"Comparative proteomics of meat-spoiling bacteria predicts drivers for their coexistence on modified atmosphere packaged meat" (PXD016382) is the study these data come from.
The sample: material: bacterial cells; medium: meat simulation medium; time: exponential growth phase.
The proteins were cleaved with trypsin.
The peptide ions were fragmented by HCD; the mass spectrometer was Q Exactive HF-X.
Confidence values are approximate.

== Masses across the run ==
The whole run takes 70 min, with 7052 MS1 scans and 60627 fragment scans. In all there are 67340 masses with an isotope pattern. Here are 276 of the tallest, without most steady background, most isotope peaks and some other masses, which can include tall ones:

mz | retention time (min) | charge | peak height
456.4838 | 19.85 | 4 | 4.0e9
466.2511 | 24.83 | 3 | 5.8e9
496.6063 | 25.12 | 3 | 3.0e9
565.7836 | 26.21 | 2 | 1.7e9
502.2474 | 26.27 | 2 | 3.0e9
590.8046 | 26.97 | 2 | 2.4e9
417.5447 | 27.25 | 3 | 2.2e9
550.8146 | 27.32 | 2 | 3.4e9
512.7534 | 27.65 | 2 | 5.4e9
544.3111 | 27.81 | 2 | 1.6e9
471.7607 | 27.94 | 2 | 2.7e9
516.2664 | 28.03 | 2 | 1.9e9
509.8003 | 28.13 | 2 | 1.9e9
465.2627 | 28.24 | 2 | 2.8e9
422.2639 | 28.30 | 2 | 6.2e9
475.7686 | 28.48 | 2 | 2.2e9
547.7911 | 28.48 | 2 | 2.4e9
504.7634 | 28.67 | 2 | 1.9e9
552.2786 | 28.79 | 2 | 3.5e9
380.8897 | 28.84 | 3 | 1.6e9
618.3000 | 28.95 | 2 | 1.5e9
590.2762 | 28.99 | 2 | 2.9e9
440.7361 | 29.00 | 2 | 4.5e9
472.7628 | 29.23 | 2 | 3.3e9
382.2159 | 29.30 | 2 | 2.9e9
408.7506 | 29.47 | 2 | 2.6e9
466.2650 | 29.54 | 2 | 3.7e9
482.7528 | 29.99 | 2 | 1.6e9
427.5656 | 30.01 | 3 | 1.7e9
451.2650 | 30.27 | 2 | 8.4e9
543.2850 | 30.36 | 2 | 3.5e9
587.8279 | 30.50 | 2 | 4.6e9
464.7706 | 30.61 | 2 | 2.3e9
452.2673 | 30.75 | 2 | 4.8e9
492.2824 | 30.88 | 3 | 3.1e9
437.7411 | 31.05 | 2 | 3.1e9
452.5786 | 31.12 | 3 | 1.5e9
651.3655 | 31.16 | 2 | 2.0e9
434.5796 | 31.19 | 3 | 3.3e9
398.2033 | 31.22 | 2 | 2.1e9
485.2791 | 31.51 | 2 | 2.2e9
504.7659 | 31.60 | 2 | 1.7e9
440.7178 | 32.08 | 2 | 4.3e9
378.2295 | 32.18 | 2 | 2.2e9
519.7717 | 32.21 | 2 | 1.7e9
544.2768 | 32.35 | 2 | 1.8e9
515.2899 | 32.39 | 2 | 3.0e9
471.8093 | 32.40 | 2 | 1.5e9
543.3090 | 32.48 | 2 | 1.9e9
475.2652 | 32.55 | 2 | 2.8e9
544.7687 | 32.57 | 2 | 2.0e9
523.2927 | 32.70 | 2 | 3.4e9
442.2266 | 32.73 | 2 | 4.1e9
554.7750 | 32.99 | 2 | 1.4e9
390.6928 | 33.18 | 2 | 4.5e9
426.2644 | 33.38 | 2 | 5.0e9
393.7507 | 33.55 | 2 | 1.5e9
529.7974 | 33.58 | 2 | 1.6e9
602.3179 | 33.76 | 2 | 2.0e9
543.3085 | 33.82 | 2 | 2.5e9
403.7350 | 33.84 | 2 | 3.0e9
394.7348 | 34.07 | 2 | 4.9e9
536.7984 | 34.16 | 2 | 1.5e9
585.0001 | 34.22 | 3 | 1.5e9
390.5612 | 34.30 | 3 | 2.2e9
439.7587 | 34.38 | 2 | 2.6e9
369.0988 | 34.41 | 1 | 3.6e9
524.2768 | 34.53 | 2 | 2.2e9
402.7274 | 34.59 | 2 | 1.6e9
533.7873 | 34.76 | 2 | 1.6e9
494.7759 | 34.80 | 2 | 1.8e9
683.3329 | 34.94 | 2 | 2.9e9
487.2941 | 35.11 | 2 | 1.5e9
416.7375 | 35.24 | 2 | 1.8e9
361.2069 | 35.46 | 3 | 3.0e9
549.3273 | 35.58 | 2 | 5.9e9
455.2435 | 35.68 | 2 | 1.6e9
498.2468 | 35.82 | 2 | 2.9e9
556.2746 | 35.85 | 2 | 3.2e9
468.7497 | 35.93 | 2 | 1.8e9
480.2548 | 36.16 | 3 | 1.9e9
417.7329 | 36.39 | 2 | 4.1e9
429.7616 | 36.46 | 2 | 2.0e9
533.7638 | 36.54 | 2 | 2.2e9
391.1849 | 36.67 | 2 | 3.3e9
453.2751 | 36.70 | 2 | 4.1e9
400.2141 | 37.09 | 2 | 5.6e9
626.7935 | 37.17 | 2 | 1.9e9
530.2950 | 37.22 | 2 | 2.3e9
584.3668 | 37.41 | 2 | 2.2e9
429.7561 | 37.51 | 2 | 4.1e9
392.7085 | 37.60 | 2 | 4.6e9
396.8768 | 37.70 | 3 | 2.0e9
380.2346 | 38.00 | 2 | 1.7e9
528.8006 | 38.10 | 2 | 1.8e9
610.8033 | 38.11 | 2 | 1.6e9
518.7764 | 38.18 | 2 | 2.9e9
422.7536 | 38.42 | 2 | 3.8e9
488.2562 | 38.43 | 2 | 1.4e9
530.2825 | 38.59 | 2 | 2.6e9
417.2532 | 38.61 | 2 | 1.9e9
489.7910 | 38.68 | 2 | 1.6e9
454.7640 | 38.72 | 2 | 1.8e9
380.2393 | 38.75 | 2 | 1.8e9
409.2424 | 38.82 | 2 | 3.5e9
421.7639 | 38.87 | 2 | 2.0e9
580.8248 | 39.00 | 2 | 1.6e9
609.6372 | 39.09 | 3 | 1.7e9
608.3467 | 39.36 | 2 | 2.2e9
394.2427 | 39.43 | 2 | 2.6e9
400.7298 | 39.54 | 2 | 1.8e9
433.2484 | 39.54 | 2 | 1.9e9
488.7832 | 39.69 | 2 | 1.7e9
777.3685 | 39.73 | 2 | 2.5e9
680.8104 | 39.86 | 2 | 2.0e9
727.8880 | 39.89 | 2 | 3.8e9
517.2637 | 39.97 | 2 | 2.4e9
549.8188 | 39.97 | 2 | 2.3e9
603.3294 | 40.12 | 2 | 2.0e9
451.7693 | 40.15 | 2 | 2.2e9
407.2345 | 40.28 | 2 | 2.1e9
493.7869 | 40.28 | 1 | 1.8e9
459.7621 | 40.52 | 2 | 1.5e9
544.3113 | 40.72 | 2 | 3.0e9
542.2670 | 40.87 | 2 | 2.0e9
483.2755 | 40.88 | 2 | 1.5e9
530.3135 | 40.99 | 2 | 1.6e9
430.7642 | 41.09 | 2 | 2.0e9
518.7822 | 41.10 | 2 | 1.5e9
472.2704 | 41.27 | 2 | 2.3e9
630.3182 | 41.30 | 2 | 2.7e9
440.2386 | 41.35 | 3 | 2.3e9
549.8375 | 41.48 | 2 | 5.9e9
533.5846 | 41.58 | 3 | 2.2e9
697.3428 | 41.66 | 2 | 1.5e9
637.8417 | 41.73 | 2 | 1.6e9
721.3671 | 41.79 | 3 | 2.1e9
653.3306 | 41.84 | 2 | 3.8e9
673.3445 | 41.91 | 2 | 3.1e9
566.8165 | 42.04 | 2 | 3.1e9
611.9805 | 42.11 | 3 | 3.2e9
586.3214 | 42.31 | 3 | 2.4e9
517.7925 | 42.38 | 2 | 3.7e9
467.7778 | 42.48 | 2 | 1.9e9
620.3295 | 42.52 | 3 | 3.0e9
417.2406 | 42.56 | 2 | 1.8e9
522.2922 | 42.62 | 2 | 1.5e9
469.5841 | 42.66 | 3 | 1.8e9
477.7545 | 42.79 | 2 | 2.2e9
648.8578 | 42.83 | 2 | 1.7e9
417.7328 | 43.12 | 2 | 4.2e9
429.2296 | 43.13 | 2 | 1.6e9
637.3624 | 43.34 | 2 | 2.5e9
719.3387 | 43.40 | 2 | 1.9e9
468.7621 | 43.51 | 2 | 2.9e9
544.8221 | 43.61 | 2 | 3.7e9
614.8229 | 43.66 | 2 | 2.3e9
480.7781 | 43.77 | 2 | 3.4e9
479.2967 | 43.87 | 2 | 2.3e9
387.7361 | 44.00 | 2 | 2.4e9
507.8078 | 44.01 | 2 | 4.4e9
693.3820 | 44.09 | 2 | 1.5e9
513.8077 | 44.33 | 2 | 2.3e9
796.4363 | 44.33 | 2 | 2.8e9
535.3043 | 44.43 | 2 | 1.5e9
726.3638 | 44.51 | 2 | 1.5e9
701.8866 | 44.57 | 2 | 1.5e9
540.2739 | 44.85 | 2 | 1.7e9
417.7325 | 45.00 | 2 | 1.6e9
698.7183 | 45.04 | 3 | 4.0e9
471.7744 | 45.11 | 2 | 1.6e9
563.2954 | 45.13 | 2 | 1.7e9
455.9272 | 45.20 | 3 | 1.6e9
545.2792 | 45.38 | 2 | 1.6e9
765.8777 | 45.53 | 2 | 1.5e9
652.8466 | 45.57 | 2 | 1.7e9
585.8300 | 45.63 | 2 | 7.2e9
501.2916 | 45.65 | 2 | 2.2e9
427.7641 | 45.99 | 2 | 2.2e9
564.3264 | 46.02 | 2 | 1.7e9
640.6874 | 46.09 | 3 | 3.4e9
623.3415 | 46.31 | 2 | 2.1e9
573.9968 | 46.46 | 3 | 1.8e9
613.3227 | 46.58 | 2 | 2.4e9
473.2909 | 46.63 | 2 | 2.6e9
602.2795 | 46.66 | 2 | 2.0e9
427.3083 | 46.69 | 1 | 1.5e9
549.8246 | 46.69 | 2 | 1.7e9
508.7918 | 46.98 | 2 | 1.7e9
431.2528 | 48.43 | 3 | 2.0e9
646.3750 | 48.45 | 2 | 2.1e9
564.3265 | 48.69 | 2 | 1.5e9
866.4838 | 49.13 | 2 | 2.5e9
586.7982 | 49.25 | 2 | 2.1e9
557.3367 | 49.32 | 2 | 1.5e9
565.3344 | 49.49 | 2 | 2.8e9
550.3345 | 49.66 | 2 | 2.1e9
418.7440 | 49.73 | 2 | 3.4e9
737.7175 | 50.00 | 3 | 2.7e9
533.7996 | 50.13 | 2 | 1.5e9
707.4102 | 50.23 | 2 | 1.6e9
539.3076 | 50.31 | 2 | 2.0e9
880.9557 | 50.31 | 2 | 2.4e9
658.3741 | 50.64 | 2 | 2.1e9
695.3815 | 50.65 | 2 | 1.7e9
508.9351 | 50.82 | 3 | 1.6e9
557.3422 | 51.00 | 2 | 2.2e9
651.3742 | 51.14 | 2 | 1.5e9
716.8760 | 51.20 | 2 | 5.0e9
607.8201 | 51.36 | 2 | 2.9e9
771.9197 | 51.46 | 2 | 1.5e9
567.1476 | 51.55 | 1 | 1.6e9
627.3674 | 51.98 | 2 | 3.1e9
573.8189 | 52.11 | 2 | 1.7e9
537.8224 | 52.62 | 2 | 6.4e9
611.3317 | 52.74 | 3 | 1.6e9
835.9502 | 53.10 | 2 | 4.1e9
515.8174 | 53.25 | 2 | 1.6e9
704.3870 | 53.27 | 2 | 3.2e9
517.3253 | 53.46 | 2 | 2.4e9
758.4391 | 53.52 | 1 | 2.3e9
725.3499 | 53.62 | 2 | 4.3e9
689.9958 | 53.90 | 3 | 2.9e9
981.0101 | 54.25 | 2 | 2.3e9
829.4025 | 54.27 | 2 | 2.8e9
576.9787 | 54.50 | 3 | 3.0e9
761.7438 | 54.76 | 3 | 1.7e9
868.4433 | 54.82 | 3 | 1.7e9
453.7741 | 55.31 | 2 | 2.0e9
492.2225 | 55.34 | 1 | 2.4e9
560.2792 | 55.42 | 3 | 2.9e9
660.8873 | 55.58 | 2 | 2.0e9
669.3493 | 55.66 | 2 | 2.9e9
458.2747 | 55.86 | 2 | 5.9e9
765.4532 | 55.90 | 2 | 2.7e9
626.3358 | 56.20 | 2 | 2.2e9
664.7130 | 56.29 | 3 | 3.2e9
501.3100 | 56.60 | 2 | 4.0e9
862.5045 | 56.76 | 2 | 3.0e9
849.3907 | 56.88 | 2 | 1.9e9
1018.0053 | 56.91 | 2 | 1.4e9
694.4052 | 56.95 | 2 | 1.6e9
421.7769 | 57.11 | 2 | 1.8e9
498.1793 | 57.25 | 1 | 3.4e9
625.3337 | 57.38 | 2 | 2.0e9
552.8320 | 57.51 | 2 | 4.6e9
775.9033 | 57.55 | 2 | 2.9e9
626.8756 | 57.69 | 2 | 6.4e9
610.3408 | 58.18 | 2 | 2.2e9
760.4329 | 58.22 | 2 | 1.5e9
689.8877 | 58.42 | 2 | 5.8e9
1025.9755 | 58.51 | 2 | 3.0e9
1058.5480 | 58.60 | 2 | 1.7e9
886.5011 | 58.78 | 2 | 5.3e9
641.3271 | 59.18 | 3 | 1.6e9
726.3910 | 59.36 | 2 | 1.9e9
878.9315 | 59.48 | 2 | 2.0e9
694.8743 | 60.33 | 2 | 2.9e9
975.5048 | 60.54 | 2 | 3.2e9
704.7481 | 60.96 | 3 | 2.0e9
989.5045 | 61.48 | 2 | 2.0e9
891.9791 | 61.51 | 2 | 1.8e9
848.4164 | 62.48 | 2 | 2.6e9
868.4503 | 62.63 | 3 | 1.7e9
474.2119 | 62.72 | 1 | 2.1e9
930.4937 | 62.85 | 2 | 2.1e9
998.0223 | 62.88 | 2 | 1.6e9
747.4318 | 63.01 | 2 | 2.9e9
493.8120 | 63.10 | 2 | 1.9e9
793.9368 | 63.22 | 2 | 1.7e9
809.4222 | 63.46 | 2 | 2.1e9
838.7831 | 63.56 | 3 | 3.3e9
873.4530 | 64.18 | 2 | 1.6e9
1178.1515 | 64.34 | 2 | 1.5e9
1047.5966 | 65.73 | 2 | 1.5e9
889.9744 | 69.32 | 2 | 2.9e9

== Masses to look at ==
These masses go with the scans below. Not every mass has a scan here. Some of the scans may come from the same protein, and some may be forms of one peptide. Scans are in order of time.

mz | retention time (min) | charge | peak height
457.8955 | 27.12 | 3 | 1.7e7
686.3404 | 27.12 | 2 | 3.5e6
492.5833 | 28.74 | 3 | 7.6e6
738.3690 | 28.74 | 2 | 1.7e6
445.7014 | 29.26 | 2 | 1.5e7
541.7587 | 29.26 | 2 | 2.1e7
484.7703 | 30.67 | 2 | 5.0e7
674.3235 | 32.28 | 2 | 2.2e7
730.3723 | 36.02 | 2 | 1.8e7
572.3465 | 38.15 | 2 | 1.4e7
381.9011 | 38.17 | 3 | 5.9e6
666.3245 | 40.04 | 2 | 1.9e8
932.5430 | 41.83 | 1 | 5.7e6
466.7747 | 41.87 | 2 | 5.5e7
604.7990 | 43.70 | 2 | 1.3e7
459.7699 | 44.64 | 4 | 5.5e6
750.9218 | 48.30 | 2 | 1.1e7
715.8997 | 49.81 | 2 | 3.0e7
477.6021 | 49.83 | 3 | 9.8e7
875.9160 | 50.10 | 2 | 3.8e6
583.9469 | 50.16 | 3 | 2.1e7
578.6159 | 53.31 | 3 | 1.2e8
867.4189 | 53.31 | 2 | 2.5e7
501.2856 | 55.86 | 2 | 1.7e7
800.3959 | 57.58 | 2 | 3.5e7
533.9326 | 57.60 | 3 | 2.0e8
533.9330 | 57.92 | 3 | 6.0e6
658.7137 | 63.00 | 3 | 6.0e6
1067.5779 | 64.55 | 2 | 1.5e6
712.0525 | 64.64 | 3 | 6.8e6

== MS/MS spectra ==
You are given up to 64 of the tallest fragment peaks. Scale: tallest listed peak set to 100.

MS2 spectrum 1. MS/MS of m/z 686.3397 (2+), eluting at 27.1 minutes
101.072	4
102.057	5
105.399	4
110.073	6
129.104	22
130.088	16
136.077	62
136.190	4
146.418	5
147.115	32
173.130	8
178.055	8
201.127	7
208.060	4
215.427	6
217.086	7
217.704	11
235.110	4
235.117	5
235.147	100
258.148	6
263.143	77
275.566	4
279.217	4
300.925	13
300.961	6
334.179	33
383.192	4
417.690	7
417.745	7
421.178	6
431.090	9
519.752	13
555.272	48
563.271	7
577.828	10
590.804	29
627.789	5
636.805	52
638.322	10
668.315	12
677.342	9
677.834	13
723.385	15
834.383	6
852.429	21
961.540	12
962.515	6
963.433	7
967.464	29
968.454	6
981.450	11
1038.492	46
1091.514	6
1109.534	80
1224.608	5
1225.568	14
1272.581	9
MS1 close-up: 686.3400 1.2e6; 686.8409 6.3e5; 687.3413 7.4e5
Candidate: VYAADEQRYEK (prob. 99%)
Protein: Aldo/keto reductase (KII88_07465, A0AB35G0I0)
Annotation: a2 = 235.147, y9 = 1109.534, b2 = 263.143, Imm-Y = 136.077, y10++ = 636.805, y9++ = 555.272, y8 = 1038.492, b3 = 334.179, y1 = 147.115, y7 = 967.464, y1-H2O = 129.104, y6 = 852.429, y1-NH3 = 130.088, y5 = 723.385, b10 = 1225.568, y8++ = 519.752, precursor-NH3++ = 677.834, precursor-H2O++ = 677.342, y10 = 1272.581, internal-YAAD = 421.178, y9-H2O = 1091.514, y2-H2O = 258.148, y10-H2O++ = 627.789, Imm-E = 102.057, Imm-Q = 101.072, internal-YA = 235.110

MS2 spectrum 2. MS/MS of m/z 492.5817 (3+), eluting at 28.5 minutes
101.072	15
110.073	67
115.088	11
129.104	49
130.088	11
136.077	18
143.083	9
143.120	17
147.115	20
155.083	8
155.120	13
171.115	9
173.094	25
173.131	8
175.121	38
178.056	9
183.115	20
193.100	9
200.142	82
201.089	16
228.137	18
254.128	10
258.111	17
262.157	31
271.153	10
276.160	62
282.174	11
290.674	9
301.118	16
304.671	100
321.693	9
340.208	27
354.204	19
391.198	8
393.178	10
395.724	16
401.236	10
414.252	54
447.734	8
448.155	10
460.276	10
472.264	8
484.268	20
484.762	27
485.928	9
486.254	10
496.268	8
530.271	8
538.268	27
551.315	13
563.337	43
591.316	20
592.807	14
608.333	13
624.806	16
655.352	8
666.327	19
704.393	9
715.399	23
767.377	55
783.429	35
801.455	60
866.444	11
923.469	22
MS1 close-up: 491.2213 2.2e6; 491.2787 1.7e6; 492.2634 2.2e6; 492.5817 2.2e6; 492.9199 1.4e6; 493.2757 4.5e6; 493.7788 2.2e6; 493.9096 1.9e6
Candidate: NLGDQM(+15.99)PLDNSKK (prob. 90%)
Protein: Aldo/keto reductase (KII88_07465, A0AB35G0I0)
Annotation: a2 = 200.142, y7 = 801.455, y1-H2O = 129.104, y1 = 147.115, y5 = 591.316, b2 = 228.137, y11++ = 624.806, Imm-Q = 101.072, y11-CH4SO++ = 592.807, y1-NH3 = 130.088, y7++ = 401.236, y9-NH3++ = 530.271

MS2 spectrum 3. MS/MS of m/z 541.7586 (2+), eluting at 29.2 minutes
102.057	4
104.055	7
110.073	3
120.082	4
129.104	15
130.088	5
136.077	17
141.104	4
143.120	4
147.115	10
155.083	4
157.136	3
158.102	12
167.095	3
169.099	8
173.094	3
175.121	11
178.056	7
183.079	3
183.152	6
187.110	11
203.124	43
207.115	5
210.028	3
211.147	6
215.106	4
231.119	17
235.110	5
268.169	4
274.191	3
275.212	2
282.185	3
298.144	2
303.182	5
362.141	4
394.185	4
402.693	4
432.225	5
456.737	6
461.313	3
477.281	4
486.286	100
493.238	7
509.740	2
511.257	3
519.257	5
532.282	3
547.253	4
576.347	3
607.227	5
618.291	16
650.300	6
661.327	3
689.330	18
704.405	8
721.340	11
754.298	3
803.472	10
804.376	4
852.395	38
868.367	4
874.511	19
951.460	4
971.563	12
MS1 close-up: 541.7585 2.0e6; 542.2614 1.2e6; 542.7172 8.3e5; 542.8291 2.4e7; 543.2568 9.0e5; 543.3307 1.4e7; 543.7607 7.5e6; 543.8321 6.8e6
Candidate: MVYAADEQR (prob. 99%)
Protein: Aldo/keto reductase (KII88_07465, A0AB35G0I0)
Annotation: a2 = 203.124, y7 = 852.395, y6 = 689.330, Imm-Y = 136.077, b2 = 231.119, y5 = 618.291, y1 = 175.121, Imm-M = 104.055, y3 = 432.225, y2 = 303.182, y4 = 547.253, y8 = 951.460, Imm-E = 102.057, b3 = 394.185

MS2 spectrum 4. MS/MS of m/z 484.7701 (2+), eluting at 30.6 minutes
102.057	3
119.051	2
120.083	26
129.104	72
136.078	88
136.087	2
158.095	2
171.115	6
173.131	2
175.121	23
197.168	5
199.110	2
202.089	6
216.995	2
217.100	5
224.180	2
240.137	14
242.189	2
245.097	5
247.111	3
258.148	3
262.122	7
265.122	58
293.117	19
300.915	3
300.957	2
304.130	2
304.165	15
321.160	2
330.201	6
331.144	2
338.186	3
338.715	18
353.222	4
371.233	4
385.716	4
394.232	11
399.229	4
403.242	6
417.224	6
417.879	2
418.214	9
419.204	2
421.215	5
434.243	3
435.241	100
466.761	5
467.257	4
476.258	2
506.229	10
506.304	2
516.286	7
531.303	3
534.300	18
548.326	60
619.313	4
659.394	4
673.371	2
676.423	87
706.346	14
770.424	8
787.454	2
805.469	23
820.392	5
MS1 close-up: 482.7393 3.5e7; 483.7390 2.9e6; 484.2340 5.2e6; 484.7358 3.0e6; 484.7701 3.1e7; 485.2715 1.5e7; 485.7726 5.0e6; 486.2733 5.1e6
Candidate: YEKLPYR (prob. 99%)
Protein: Aldo/keto reductase (KII88_07465, A0AB35G0I0)
Annotation: y3 = 435.241, Imm-Y = 136.078, y5 = 676.423, y4 = 548.326, a2 = 265.122, y6 = 805.469, y1 = 175.121, b2 = 293.117, y5++ = 338.715, b4 = 534.300, internal-EK-H2O = 240.137, y6-H2O++ = 394.232, y3-NH3 = 418.214, b4-H2O = 516.286, y5-NH3++ = 330.201, b3 = 421.215, internal-EKL-H2O = 353.222, internal-EKL = 371.233, y5-NH3 = 659.394, y2 = 338.186, y4-NH3 = 531.303, Imm-E = 102.057, internal-EK = 258.148, internal-KL = 242.189, precursor-NH3++ = 476.258, y2-NH3 = 321.160, y1-NH3 = 158.095, y6-H2O = 787.454, a4 = 506.304
Probably co-isolated: FNSLSDER/2 at m/z 484.23, with b2 = 262.122, y2 = 304.165, y4 = 506.229, y5 = 619.313, y6 = 706.346, y7 = 820.392

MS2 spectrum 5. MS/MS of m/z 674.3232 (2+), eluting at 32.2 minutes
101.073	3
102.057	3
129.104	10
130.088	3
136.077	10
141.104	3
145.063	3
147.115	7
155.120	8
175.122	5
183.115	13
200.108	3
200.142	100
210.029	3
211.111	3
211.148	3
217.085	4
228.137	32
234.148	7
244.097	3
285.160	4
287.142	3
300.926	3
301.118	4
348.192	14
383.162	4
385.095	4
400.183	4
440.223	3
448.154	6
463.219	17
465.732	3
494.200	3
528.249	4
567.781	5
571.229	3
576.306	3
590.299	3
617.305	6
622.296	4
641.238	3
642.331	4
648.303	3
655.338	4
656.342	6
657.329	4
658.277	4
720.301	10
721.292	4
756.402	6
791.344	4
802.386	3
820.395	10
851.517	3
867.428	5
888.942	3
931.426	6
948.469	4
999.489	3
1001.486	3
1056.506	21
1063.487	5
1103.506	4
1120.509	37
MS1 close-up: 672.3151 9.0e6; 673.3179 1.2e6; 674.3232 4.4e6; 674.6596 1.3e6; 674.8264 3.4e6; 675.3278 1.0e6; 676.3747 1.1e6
Against scan 2, this peptide measures about 128.09 Da lighter. Recurring here: scan 2's b2 and y1. Moved by the same mass: scan 2's y5 to 463.219 (y4 here).
Candidate: NLGDQM(+15.99)PLDNSK (prob. 99%)
Protein: Aldo/keto reductase (KII88_07465, A0AB35G0I0)
Annotation: a2 = 200.142, y10 = 1120.509, b2 = 228.137, y10-CH4SO = 1056.506, y4 = 463.219, y3 = 348.192, y7 = 820.395, y1-H2O = 129.104, y1 = 147.115, y2 = 234.148, y7-CH4SO = 756.402, y8-NH3 = 931.426, internal-GDQM(+15.99) = 448.154, y11++ = 617.305, y9 = 1063.487, b3 = 285.160, internal-GDQ = 301.118, b5 = 528.249, b4-NH3 = 383.162, y1-NH3 = 130.088, b2-NH3 = 211.111, Imm-Q = 101.073, internal-PLDN = 440.223, y9-CH4SO = 999.489, y8-H2O++ = 465.732, internal-DQ = 244.097, y5 = 576.306, internal-PL = 211.148, y7-H2O = 802.386

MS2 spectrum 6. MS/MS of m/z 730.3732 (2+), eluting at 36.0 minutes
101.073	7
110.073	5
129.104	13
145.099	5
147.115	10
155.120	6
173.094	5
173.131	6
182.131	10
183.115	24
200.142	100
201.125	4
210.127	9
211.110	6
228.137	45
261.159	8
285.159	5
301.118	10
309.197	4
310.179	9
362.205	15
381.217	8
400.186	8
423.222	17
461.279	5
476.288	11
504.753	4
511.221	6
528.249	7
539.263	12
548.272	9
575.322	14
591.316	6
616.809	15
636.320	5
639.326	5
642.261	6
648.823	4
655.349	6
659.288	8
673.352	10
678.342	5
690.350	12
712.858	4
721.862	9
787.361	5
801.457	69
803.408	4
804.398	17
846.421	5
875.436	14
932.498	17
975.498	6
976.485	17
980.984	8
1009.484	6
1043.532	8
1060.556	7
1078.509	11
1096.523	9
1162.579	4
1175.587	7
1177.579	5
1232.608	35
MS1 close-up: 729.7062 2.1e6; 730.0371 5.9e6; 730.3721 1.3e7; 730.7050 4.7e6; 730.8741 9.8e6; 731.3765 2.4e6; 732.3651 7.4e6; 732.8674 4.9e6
Against scan 2, the neutral mass is about 15.99 Da lighter. Shared peaks include scan 2's b2, y1, y5 and y7. Shifted by that mass, divided by the ion's charge: that scan's y11++ to 616.809.
Candidate: NLGDQMPLDNSKK (prob. 99%)
Protein: Aldo/keto reductase (KII88_07465, A0AB35G0I0)
Annotation: a2 = 200.142, y7 = 801.457, b2 = 228.137, y11 = 1232.608, y8 = 932.498, y11++ = 616.809, y1-H2O = 129.104, y4 = 476.288, internal-GDQ = 301.118, y1 = 147.115, y12++ = 673.352, b2-H2O = 210.127, precursor-NH3++ = 721.862, y9-NH3 = 1043.532, b6 = 659.288, b4 = 400.186, Imm-Q = 101.073, y10 = 1175.587, b5 = 528.249, y9 = 1060.556, b6-NH3 = 642.261, internal-PLDNSK = 655.349, y5 = 591.316, b2-NH3 = 211.110, b5-NH3 = 511.221, b3 = 285.159

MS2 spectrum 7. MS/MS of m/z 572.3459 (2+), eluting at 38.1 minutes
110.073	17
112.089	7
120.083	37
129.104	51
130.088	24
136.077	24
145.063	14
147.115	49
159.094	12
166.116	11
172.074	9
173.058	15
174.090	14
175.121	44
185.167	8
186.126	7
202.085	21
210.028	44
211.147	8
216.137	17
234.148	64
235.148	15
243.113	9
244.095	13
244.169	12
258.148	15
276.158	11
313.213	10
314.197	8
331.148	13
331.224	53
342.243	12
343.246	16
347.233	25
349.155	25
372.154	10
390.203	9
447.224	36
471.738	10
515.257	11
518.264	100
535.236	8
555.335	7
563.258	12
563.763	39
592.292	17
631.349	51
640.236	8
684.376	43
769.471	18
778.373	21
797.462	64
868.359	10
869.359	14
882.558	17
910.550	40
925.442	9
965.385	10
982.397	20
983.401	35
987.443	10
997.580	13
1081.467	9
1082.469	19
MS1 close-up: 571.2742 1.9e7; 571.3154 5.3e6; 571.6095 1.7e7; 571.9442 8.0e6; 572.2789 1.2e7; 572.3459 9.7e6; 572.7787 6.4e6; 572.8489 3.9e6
Candidate: LRDEGIILSK (prob. 90%)
Protein: Energy-coupling factor transporter ATP-binding protein EcfA2 (KII88_06450, A0AB35FZR2)
Annotation: b7 = 797.462, y2 = 234.148, y1-H2O = 129.104, y1 = 147.115, b6 = 684.376, b8 = 910.550, y3 = 347.233, y1-NH3 = 130.088, a7 = 769.471, a8 = 882.558, y2-H2O = 216.137, b9 = 997.580, Imm-R-NH3 = 112.089

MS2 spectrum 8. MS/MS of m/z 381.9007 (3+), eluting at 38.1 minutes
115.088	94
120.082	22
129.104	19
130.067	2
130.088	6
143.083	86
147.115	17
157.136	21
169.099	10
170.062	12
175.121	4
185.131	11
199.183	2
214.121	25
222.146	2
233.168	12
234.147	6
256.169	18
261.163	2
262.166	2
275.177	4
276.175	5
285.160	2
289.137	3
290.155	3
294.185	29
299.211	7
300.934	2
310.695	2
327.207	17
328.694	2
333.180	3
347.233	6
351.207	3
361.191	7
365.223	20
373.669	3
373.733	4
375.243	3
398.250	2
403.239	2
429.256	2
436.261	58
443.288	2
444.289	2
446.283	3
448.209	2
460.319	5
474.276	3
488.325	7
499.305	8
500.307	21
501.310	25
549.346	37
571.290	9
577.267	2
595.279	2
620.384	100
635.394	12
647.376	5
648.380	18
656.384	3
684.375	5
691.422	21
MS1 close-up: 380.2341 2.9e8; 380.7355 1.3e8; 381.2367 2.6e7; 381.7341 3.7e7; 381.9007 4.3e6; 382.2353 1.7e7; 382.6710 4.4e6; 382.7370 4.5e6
The same neutral mass as scan 7, in a different charge state and at about the same time. Recurring here: scan 7's b6, y1, y2 and y3.
Candidate: LRDEGIILSK (prob. 90%)
Protein: Energy-coupling factor transporter ATP-binding protein EcfA2 (KII88_06450, A0AB35FZR2)
Annotation: y1-H2O = 129.104, y1 = 147.115, b5 = 571.290, y1-NH3 = 130.088, y2 = 234.147, y3 = 347.233, y4 = 460.319, b6 = 684.375, a6 = 656.384, y4-NH3++ = 222.146, y4-NH3 = 443.288

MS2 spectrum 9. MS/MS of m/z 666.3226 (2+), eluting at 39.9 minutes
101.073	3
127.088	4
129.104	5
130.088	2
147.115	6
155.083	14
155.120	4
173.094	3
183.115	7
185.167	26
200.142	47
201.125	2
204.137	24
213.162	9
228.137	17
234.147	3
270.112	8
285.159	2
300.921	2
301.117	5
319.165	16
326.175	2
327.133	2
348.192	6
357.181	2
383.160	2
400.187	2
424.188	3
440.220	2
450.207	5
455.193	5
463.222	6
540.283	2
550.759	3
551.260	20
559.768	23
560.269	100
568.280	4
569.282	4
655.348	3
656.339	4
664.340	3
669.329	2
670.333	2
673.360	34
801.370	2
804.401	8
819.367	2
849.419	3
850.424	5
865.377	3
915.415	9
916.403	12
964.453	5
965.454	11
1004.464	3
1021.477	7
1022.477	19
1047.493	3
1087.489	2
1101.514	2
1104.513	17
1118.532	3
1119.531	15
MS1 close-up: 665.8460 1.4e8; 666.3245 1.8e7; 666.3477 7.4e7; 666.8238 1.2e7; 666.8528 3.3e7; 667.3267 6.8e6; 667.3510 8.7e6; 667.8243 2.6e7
Relative to scan 5, this peptide measures about 16.00 Da lighter. The peaks in common include scan 5's b2, b3, y1, y2, y3 and y4. Moved by the same mass: that scan's y7 to 804.401, y9 to 1047.493, y10 to 1104.513.
Candidate: NLGDQMPLDNSK (prob. 99%)
Protein: Aldo/keto reductase (KII88_07465, A0AB35G0I0)
Annotation: a2 = 200.142, y6 = 673.360, b2 = 228.137, y10 = 1104.513, y7 = 804.401, y3 = 348.192, y4 = 463.222, y1 = 147.115, y1-H2O = 129.104, internal-GDQ = 301.117, y6-NH3 = 656.339, y2 = 234.147, y6-H2O = 655.348, y9 = 1047.493, Imm-Q = 101.073, internal-PLD = 326.175, y1-NH3 = 130.088, b4 = 400.187, b4-NH3 = 383.160, b3 = 285.159, y10-NH3 = 1087.489, internal-PLDN = 440.220

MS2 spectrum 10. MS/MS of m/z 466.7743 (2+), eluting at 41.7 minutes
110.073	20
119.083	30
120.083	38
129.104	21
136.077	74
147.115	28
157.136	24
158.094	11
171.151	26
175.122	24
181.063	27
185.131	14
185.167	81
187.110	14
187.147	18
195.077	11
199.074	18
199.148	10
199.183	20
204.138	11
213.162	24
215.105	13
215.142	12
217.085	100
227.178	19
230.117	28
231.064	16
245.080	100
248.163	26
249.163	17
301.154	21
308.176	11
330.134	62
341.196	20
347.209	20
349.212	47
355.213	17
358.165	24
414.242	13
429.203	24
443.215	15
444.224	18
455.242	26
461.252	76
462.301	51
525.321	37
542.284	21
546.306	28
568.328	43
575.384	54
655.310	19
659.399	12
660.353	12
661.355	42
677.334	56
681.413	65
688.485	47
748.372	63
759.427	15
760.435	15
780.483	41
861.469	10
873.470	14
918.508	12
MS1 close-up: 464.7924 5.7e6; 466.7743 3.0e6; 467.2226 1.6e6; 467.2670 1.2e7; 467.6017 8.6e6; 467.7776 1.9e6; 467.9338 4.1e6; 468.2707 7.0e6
Candidate: DELIITTK (prob. 99%)
Protein: Aldo/keto reductase (KII88_07465, A0AB35G0I0)
Annotation: b2 = 245.080, a2 = 217.085, y5 = 575.384, y4 = 462.301, y3 = 349.212, y1 = 147.115, y2 = 248.163, b3 = 358.165, y1-H2O = 129.104

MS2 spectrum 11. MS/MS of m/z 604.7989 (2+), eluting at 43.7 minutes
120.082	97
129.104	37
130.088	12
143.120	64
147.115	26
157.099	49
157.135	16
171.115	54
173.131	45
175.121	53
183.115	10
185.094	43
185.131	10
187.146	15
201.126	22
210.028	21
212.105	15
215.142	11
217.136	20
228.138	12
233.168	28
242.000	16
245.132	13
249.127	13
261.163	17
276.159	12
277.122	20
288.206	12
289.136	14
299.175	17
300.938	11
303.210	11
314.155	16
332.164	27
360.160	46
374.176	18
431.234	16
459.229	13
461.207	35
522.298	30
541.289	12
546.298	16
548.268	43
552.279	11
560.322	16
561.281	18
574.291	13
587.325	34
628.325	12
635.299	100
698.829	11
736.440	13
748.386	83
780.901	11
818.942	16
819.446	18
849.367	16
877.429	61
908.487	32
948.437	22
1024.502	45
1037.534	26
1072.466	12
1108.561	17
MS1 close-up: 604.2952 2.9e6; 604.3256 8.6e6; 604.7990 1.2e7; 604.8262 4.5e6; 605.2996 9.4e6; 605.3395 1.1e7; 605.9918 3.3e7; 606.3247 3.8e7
Candidate: SPFELSGGQMR (prob. 99%)
Protein: Energy-coupling factor transporter ATP-binding protein EcfA2 (KII88_06450, A0AB35FZR2)
Annotation: y6 = 635.299, Imm-F = 120.082, y7 = 748.386, y8 = 877.429, y1 = 175.121, a2 = 157.099, y9 = 1024.502, internal-LS-CO = 173.131, y5 = 548.268, b2 = 185.094, b4 = 461.207, b3 = 332.164, internal-LS = 201.126, internal-FE = 277.122, internal-PF-CO = 217.136, y10++ = 561.281, internal-PFE = 374.176, a5 = 546.298, b3-H2O = 314.155, y2-NH3 = 289.136, b5 = 574.291, internal-PF = 245.132, internal-FE-CO = 249.127, y10-H2O++ = 552.279, internal-LS-H2O = 183.115

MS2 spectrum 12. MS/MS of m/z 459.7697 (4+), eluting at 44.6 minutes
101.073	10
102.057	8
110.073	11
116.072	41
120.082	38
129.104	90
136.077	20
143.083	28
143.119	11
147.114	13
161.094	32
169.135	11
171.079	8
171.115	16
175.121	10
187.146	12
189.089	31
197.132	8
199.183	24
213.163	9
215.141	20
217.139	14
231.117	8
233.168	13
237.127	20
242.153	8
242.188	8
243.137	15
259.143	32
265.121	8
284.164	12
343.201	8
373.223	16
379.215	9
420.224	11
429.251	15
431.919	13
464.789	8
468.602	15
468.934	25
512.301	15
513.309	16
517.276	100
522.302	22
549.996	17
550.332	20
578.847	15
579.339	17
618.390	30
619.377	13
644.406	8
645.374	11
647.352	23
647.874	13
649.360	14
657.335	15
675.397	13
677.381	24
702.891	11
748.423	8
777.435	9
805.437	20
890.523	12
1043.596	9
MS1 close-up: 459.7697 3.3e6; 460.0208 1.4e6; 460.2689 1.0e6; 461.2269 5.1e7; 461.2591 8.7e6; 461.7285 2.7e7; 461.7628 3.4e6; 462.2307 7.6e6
Candidate: STLIQHIN(+0.98)GLLKPTSGR (prob. 99%)
Protein: Energy-coupling factor transporter ATP-binding protein EcfA2 (KII88_06450, A0AB35FZR2)
Annotation: y5 = 517.276, a2 = 161.094, y5++ = 259.143, b2 = 189.089, y10++ = 522.302, y15+++ 13C = 550.332, y15+++ = 549.996, y14+++ = 512.301, y11++ = 578.847, y12+++ = 431.919, b3-H2O = 284.164, Imm-H = 110.073, y13-NH3++ = 702.891, y6 = 645.374, y4 = 420.224, y1 = 175.121, Imm-Q = 101.073, y10 = 1043.596, internal-IQH = 379.215, y9++ = 464.789, b2-H2O = 171.079

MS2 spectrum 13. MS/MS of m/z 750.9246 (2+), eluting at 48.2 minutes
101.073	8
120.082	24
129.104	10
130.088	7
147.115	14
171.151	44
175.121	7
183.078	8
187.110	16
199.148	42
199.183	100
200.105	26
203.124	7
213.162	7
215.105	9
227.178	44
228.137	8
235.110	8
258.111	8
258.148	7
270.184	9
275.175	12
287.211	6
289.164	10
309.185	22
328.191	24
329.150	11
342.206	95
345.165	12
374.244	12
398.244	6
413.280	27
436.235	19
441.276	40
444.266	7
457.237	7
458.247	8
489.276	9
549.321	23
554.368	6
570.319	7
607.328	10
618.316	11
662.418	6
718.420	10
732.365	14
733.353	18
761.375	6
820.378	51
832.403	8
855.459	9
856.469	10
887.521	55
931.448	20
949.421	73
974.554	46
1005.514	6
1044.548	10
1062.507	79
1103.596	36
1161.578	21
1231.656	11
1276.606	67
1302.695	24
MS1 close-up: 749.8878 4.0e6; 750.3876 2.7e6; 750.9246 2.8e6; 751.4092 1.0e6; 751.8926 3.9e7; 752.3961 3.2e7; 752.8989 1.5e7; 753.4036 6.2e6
Candidate: VVAQESPQILFNR (prob. 99%)
Protein: Energy-coupling factor transporter ATP-binding protein EcfA2 (KII88_06450, A0AB35FZR2)
Annotation: y7 = 887.521, y8 = 974.554, a2 = 171.151, b2 = 199.148, y9 = 1103.596, Imm-F = 120.082, y11 = 1302.695, y4 = 549.321, y3 = 436.235, internal-AQE = 329.150, y10 = 1231.656, y2 = 289.164, y10-H2O++ = 607.328, b3 = 270.184, Imm-Q = 101.073, y7++ = 444.266, y1 = 175.121, b4 = 398.244

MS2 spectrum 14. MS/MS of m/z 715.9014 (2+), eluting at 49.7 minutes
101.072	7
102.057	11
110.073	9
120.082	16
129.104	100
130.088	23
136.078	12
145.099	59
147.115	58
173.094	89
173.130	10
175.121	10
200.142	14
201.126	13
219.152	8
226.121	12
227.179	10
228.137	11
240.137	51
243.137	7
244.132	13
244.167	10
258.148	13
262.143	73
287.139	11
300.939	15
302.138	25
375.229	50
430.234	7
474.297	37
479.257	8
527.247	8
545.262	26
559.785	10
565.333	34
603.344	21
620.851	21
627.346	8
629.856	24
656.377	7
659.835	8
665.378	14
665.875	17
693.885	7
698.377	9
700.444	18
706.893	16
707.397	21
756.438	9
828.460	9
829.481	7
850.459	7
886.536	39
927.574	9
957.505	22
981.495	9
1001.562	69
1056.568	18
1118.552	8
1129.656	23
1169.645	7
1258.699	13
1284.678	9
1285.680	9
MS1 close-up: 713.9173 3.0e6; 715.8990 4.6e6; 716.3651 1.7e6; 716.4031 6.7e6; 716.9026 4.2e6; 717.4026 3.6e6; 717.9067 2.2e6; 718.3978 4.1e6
Candidate: TAEKDGLLEVLDK (prob. 99%)
Protein: a variant or close relative of Aldo/keto reductase (KII88_07465, A0AB35G0I0)
Annotation: y1-H2O = 129.104, b2 = 173.094, y2 = 262.143, y9 = 1001.562, a2 = 145.099, y1 = 147.115, internal-EK-H2O = 240.137, y3 = 375.229, y8 = 886.536, y4 = 474.297, y10++ = 565.333, b5 = 545.262, b3 = 302.138, y11++ = 629.856, y1-NH3 = 130.088, y10 = 1129.656, b9 = 957.505, y5 = 603.344, precursor-H2O++ 13C = 707.397, y11-H2O++ = 620.851, b10 = 1056.568, y12++ 13C = 665.875, precursor-H2O++ = 706.893, y12++ = 665.378, y11 = 1258.699, internal-EK = 258.148, y2-H2O = 244.132, Imm-E = 102.057, internal-LL = 227.179, b8 = 828.460, b12 13C = 1285.680, b12 = 1284.678, b5-H2O = 527.247, b9++ = 479.257, internal-LE = 243.137, y12-H2O++ = 656.377, b11 = 1169.645, b4 = 430.234

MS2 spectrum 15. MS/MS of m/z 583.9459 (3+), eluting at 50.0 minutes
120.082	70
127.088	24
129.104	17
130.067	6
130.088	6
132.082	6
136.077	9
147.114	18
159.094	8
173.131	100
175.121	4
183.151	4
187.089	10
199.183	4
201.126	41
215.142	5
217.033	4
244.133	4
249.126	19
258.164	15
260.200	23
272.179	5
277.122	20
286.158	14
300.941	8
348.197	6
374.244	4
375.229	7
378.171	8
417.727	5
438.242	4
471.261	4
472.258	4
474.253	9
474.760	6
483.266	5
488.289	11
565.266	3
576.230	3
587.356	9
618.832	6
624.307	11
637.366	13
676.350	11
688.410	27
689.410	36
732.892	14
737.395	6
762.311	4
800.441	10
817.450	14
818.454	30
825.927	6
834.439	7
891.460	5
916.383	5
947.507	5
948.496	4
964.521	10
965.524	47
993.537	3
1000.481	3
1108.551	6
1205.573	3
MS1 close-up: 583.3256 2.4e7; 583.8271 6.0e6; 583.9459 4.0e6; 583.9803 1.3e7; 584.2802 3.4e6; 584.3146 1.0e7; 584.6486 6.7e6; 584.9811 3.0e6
Candidate: AGYHM(+15.99)WPGPLGEFSGK (prob. 99%)
Protein: Aldo/keto reductase (KII88_07465, A0AB35G0I0)
Annotation: Imm-F = 120.082, y1 = 147.114, y1-H2O = 129.104, y6 = 624.307, Imm-Y = 136.077, Imm-W = 159.094, y8 = 834.439, y7 = 737.395, y1-NH3 = 130.088, b8 = 916.383, y9 = 891.460, y8++ = 417.727, b6 = 762.311, y4 = 438.242, b5 = 576.230
Probably co-isolated: VWIDKDENIYVDIK/3 at m/z 583.98, with y2 = 260.200, b2 = 286.158, y3 = 375.229, y5 = 637.366, y8 = 993.537, b8 = 1000.481

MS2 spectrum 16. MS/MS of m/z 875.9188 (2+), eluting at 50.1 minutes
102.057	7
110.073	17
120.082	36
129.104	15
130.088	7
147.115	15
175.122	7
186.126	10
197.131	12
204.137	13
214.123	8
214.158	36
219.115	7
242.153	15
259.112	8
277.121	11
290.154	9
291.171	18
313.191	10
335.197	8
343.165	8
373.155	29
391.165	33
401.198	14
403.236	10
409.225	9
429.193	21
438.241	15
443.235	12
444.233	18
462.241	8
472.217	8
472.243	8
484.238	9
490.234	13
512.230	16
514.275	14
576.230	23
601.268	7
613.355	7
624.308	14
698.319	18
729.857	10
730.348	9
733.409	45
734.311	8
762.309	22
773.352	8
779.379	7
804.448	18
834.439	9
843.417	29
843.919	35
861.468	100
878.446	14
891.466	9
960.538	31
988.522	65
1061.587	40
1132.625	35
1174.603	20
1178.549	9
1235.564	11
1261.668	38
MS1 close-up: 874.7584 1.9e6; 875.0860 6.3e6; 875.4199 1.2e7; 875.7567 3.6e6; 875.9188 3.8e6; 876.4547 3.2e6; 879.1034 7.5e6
Candidate: AGYHM(+15.99)WPGPLGEFSGK at M+1 (prob. 99%)
Protein: Aldo/keto reductase (KII88_07465, A0AB35G0I0)
Annotation: y10 = 988.522, Imm-F = 120.082, precursor-CH4SO++ 13C = 843.919, precursor-CH4SO++ = 843.417, b5 = 576.230, b6 = 762.309, b4 = 429.193, y11 = 1174.603, y3 = 291.171, Imm-H = 110.073, b5-CH4SO = 512.230, y1-H2O = 129.104, y4 = 438.241, y1 = 147.115, y6 = 624.308, a4 = 401.198, y2 = 204.137, y13++ = 729.857, y2-H2O = 186.126, y9 = 891.466, y8 = 834.439, Imm-E = 102.057, y1-NH3 = 130.088

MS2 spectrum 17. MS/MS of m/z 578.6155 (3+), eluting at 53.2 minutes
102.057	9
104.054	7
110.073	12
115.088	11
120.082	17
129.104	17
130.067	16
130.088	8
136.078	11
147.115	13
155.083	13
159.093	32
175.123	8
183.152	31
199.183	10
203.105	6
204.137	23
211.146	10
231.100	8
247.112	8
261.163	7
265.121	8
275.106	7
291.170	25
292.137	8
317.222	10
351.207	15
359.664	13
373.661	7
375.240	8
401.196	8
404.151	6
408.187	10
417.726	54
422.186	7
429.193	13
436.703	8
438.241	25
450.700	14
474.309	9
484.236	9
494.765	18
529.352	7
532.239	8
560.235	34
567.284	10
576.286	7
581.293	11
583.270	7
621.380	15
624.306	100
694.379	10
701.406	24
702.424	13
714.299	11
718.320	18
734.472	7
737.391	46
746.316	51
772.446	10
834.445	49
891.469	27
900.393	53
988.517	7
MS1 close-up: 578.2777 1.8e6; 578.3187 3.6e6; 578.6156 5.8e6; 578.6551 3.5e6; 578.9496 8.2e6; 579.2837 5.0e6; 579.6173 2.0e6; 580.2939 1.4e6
Compared with scan 15, this peptide measures about 15.99 Da lighter. Recurring here: that scan's y1, y4, y6, y7, y8, y8++ and y9. Shifted by that mass: that scan's b5 to 560.235, b6 to 746.316, b8 to 900.393.
Candidate: AGYHMWPGPLGEFSGK (prob. 99%)
Protein: Aldo/keto reductase (KII88_07465, A0AB35G0I0)
Annotation: y6 = 624.306, y8++ = 417.726, b8 = 900.393, b6 = 746.316, y8 = 834.445, y7 = 737.391, b5 = 560.235, Imm-W = 159.093, internal-PL-CO = 183.152, y9 = 891.469, y3 = 291.170, y4 = 438.241, y2 = 204.137, y10++ = 494.765, a6 = 718.320, y1-H2O = 129.104, Imm-F = 120.082, b8++ = 450.700, b4 = 429.193, y1 = 147.115, internal-PG = 155.083, Imm-H = 110.073, Imm-Y = 136.078, y5 = 567.284, internal-PL = 211.146, Imm-E = 102.057, a5 = 532.239, a4 = 401.196, y1-NH3 = 130.088, Imm-M = 104.054, y10 = 988.517, b7++ = 422.186, b6++ = 373.661

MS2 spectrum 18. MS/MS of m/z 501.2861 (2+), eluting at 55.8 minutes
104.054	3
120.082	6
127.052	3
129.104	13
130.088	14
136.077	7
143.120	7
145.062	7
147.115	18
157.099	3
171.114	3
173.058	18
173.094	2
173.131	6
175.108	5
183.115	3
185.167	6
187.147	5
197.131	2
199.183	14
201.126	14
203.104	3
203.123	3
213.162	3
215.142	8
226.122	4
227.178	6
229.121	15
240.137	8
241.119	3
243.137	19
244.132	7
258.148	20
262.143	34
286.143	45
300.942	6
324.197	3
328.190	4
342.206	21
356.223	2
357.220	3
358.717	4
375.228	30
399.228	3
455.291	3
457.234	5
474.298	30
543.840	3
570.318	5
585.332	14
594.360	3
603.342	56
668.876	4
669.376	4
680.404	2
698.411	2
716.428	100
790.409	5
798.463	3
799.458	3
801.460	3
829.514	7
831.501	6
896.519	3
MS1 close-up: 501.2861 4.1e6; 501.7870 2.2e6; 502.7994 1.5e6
Compared with scan 14, this peptide measures about 429.23 Da lighter. The peaks in common include that scan's y1, y2, y3, y4 and y5. Moved by the same mass: that scan's b8 to 399.228 (b4 here).
Candidate: DGLLEVLDK (prob. 99%)
Protein: a variant or close relative of Aldo/keto reductase (KII88_07465, A0AB35G0I0)
Annotation: y6 = 716.428, y5 = 603.342, b3 = 286.143, y2 = 262.143, y4 = 474.298, y3 = 375.228, internal-LEV = 342.206, a3 = 258.148, internal-LE = 243.137, y1 = 147.115, b2 = 173.058, internal-EV = 229.121, y5-H2O = 585.332, y1-NH3 = 130.088, internal-EV-CO = 201.126, internal-LL-CO = 199.183, y1-H2O = 129.104, internal-LE-CO = 215.142, y2-H2O = 244.132, a2 = 145.062, y7 = 829.514, internal-GL-CO = 143.120, internal-LL = 227.178, internal-VL-CO = 185.167, internal-EVLD = 457.234, internal-VLD = 328.190, y6++ = 358.717, internal-VL = 213.162, b4 = 399.228, internal-GL = 171.114, internal-LLEV = 455.291, y3-H2O = 357.220, internal-LEV-H2O = 324.197, y6-H2O = 698.411, internal-LLE = 356.223

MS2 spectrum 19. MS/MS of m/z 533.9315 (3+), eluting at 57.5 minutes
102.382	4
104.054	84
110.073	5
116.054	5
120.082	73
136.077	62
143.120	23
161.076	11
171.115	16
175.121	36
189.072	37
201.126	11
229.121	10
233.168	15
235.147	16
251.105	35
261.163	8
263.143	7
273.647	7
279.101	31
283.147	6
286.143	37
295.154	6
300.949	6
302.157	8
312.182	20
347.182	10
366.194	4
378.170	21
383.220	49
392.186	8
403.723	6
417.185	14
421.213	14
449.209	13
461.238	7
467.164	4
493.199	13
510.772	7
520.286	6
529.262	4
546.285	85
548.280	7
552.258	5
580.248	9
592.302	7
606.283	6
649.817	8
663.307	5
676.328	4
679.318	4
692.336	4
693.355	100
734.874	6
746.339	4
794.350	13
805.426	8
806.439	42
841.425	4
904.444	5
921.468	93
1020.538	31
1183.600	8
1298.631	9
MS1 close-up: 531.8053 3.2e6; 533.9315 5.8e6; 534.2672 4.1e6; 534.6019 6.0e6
Candidate: MGLDYVDIFYAHR (prob. 99%)
Protein: Aldo/keto reductase (KII88_07465, A0AB35G0I0)
Annotation: y5 = 693.355, y7 = 921.468, y4 = 546.285, Imm-M = 104.054, Imm-F = 120.082, Imm-Y = 136.077, y3 = 383.220, y6 = 806.439, b2 = 189.072, internal-GLD = 286.143, y1 = 175.121, internal-DY-CO = 251.105, internal-DY = 279.101, y8 = 1020.538, internal-GL-CO = 143.120, internal-DYV = 378.170, y2 = 312.182, internal-YV-CO = 235.147, internal-GL = 171.115, internal-IF-CO = 233.168, b4 = 417.185, internal-DYVD = 493.199, internal-GLDY = 449.209, b7 = 794.350, internal-LD-CO = 201.126, a2 = 161.076, internal-LD = 229.121, y5++ = 347.182, y10 = 1298.631, b5 = 580.248, y9 = 1183.600, y10++ = 649.817, b3 = 302.157, internal-LDY = 392.186, internal-IF = 261.163, y8++ = 510.772, y9++ = 592.302, internal-YV = 263.143, y4++ = 273.647, y7++ = 461.238, y2-NH3 = 295.154, y12++ = 734.874, y6++ = 403.723, Imm-H = 110.073, a5 = 552.258, y7-NH3 = 904.444, y5-NH3 = 676.328, y4-NH3 = 529.262, y3-NH3 = 366.194, b6 = 679.318

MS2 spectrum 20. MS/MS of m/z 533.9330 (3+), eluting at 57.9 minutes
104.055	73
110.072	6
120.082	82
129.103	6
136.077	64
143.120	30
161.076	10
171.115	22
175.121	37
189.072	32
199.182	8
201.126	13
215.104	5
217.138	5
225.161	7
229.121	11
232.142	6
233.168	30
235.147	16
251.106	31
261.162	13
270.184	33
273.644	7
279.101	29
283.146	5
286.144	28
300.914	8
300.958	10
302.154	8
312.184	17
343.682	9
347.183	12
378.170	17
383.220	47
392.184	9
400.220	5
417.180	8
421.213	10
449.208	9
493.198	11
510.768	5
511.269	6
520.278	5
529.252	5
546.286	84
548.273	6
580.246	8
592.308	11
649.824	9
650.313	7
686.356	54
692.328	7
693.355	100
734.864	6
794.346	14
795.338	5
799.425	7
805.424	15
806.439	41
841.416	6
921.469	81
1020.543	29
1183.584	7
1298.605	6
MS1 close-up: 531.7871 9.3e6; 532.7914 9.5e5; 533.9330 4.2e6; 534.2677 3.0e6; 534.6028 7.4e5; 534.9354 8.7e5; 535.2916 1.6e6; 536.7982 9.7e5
The same precursor as scan 19 and at about the same time. Recurring here: scan 19's y7, y8, y8++, y9, y9++, y10, y10++ and y12++.
Candidate: MGLDYVDIFYAHR (prob. 99%)
Protein: Aldo/keto reductase (KII88_07465, A0AB35G0I0)
Annotation: y5 = 693.355, y4 = 546.286, Imm-F = 120.082, y7 = 921.469, Imm-M = 104.055, Imm-Y = 136.077, y3 = 383.220, y6 = 806.439, y1 = 175.121, b2 = 189.072, internal-DY-CO = 251.106, internal-IF-CO = 233.168, internal-GL-CO = 143.120, y8 = 1020.543, internal-DY = 279.101, internal-GLD = 286.144, internal-GL = 171.115, internal-DYV = 378.170, y2 = 312.184, b7 = 794.346, internal-LD-CO = 201.126, internal-IF = 261.162, y5++ = 347.183, y9++ = 592.308, internal-LD = 229.121, internal-DYVD = 493.198, a2 = 161.076, internal-GLDY = 449.208, y10++ = 649.824, internal-LDY = 392.184, b4 = 417.180, b5 = 580.246, b3 = 302.154, y9 = 1183.584, y4++ = 273.644, Imm-H = 110.072, y10 = 1298.605, y12++ = 734.864, y8++ 13C = 511.269, internal-VD = 215.104, y8++ = 510.768, y4-NH3 = 529.252

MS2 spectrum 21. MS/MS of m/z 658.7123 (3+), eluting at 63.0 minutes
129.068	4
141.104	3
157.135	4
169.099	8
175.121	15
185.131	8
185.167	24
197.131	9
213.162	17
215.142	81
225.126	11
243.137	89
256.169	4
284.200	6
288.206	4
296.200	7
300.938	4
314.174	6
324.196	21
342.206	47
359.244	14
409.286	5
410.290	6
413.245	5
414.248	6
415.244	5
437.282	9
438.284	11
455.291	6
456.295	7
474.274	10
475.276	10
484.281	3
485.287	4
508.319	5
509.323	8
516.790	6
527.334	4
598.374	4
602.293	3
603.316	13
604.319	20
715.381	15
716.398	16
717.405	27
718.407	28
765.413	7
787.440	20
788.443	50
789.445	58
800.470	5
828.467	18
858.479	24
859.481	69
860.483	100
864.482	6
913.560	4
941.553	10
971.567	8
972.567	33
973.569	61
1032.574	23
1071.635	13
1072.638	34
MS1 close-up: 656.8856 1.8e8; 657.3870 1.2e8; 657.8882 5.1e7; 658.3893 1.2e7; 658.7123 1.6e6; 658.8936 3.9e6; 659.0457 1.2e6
Candidate: RVSDSGLILPAVSFGLWR at M+1 (prob. 98%)
Protein: Aldo/keto reductase (KII88_07465, A0AB35G0I0)
Annotation: y16++ = 859.481, y9 = 1032.574, b8 = 828.467, b7 = 715.381, y1 = 175.121, b9 = 941.553, y6 = 765.413, y9++ = 516.790, y7 = 864.482, a8 = 800.470, a9 = 913.560, b6 = 602.293

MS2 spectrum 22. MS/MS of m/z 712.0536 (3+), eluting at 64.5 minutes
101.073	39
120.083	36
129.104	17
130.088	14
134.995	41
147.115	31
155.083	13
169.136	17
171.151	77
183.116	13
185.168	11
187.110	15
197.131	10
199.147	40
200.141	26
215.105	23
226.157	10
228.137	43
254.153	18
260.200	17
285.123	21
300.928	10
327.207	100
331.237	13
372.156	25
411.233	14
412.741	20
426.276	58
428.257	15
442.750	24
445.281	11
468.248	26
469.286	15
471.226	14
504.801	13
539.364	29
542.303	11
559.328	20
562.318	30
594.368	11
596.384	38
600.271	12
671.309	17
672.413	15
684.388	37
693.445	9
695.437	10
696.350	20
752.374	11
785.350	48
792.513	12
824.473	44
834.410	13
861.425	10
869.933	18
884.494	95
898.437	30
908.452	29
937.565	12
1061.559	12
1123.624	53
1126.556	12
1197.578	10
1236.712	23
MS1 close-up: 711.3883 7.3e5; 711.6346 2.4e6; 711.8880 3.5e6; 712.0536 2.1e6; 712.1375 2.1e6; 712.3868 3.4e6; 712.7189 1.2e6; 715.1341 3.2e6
Candidate: RPLTLNELADLINAEVSHE (prob. 99%)
Protein: Energy-coupling factor transporter ATP-binding protein EcfA2 (KII88_06450, A0AB35FZR2)
Annotation: b10 = 1123.624, y7 = 785.350, b7 = 824.473, b10++ = 562.318, y8 = 898.437, y3 = 372.156, b11 = 1236.712, y2 = 285.123, b7++ = 412.741, y6 = 671.309, b8++ = 469.286, y4 = 471.226, b9++ = 504.801, b8 = 937.565, y10 = 1126.556, y5 = 600.271, y11 = 1197.578, b6 = 695.437

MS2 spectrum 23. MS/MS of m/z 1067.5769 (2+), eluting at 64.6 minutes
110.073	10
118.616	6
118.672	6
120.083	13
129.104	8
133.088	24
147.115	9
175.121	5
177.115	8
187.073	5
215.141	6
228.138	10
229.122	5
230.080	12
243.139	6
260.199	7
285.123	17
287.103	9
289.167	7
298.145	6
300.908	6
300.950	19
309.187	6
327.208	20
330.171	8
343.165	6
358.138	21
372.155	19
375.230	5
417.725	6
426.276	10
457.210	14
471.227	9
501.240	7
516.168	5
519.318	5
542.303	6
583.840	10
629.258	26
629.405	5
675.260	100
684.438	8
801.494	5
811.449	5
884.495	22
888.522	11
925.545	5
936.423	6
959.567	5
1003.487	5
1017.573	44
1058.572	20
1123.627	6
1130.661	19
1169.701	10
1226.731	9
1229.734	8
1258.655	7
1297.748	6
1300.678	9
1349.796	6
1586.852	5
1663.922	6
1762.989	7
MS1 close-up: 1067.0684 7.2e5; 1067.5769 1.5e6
The same neutral mass as scan 22, at another charge and at about the same time. Shared peaks include that scan's b10, y2, y3 and y4.
Candidate: RPLTLNELADLINAEVSHE (prob. 90%)
Protein: Energy-coupling factor transporter ATP-binding protein EcfA2 (KII88_06450, A0AB35FZR2)
Annotation: precursor-H2O++ = 1058.572, y3 = 372.155, y2 = 285.123, Imm-H = 110.073, y4 = 471.227, b16 = 1762.989, b12 = 1349.796, b15 = 1663.922, b10 = 1123.627

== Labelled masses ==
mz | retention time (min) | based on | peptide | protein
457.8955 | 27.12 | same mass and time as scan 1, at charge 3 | VYAADEQRYEK | Aldo/keto reductase (A0AB35G0I0)
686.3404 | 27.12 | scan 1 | VYAADEQRYEK | Aldo/keto reductase (A0AB35G0I0)
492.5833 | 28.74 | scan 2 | NLGDQM(+15.99)PLDNSKK | Aldo/keto reductase (A0AB35G0I0)
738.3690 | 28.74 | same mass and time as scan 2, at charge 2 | NLGDQM(+15.99)PLDNSKK | Aldo/keto reductase (A0AB35G0I0)
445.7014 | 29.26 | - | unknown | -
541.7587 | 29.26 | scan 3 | MVYAADEQR | Aldo/keto reductase (A0AB35G0I0)
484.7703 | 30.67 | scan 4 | YEKLPYR | Aldo/keto reductase (A0AB35G0I0)
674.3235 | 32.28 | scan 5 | NLGDQM(+15.99)PLDNSK | Aldo/keto reductase (A0AB35G0I0)
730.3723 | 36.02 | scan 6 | NLGDQMPLDNSKK | Aldo/keto reductase (A0AB35G0I0)
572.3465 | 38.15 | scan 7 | LRDEGIILSK | Energy-coupling factor transporter ATP-binding protein EcfA2 (A0AB35FZR2)
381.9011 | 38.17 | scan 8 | LRDEGIILSK | Energy-coupling factor transporter ATP-binding protein EcfA2 (A0AB35FZR2)
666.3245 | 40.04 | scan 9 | NLGDQMPLDNSK | Aldo/keto reductase (A0AB35G0I0)
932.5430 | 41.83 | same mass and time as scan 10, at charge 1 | DELIITTK | Aldo/keto reductase (A0AB35G0I0)
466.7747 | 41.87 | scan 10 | DELIITTK | Aldo/keto reductase (A0AB35G0I0)
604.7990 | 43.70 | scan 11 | SPFELSGGQMR | Energy-coupling factor transporter ATP-binding protein EcfA2 (A0AB35FZR2)
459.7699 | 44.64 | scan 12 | STLIQHIN(+0.98)GLLKPTSGR | Energy-coupling factor transporter ATP-binding protein EcfA2 (A0AB35FZR2)
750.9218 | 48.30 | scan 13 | VVAQESPQILFNR | Energy-coupling factor transporter ATP-binding protein EcfA2 (A0AB35FZR2)
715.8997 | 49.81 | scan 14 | TAEKDGLLEVLDK | a variant or close relative of Aldo/keto reductase (A0AB35G0I0)
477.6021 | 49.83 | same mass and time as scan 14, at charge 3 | TAEKDGLLEVLDK | a variant or close relative of Aldo/keto reductase (A0AB35G0I0)
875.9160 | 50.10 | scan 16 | AGYHM(+15.99)WPGPLGEFSGK at M+1 | Aldo/keto reductase (A0AB35G0I0)
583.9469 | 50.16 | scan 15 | AGYHM(+15.99)WPGPLGEFSGK | Aldo/keto reductase (A0AB35G0I0)
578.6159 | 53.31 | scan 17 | AGYHMWPGPLGEFSGK | Aldo/keto reductase (A0AB35G0I0)
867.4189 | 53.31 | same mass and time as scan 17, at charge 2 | AGYHMWPGPLGEFSGK | Aldo/keto reductase (A0AB35G0I0)
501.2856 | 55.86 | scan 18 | DGLLEVLDK | a variant or close relative of Aldo/keto reductase (A0AB35G0I0)
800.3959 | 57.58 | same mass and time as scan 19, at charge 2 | MGLDYVDIFYAHR | Aldo/keto reductase (A0AB35G0I0)
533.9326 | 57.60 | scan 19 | MGLDYVDIFYAHR | Aldo/keto reductase (A0AB35G0I0)
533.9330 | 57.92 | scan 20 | MGLDYVDIFYAHR | Aldo/keto reductase (A0AB35G0I0)
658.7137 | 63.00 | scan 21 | RVSDSGLILPAVSFGLWR at M+1 | Aldo/keto reductase (A0AB35G0I0)
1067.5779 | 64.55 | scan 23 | RPLTLNELADLINAEVSHE | Energy-coupling factor transporter ATP-binding protein EcfA2 (A0AB35FZR2)
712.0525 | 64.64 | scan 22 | RPLTLNELADLINAEVSHE | Energy-coupling factor transporter ATP-binding protein EcfA2 (A0AB35FZR2)

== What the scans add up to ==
- Scans 1, 2, 3, 4, 5, 6, 9, 10, 14, 15, 16, 17, 18, 19, 20 and 21: 11 peptides of Aldo/keto reductase (KII88_07465, A0AB35G0I0) or of its close relatives.
- Scans 7, 8, 11, 12, 13, 22 and 23: 5 peptides of Energy-coupling factor transporter ATP-binding protein EcfA2 (KII88_06450, A0AB35FZR2). These scans cover residues 47-63, 142-152, 223-235 and 257-285 of its 285 residues.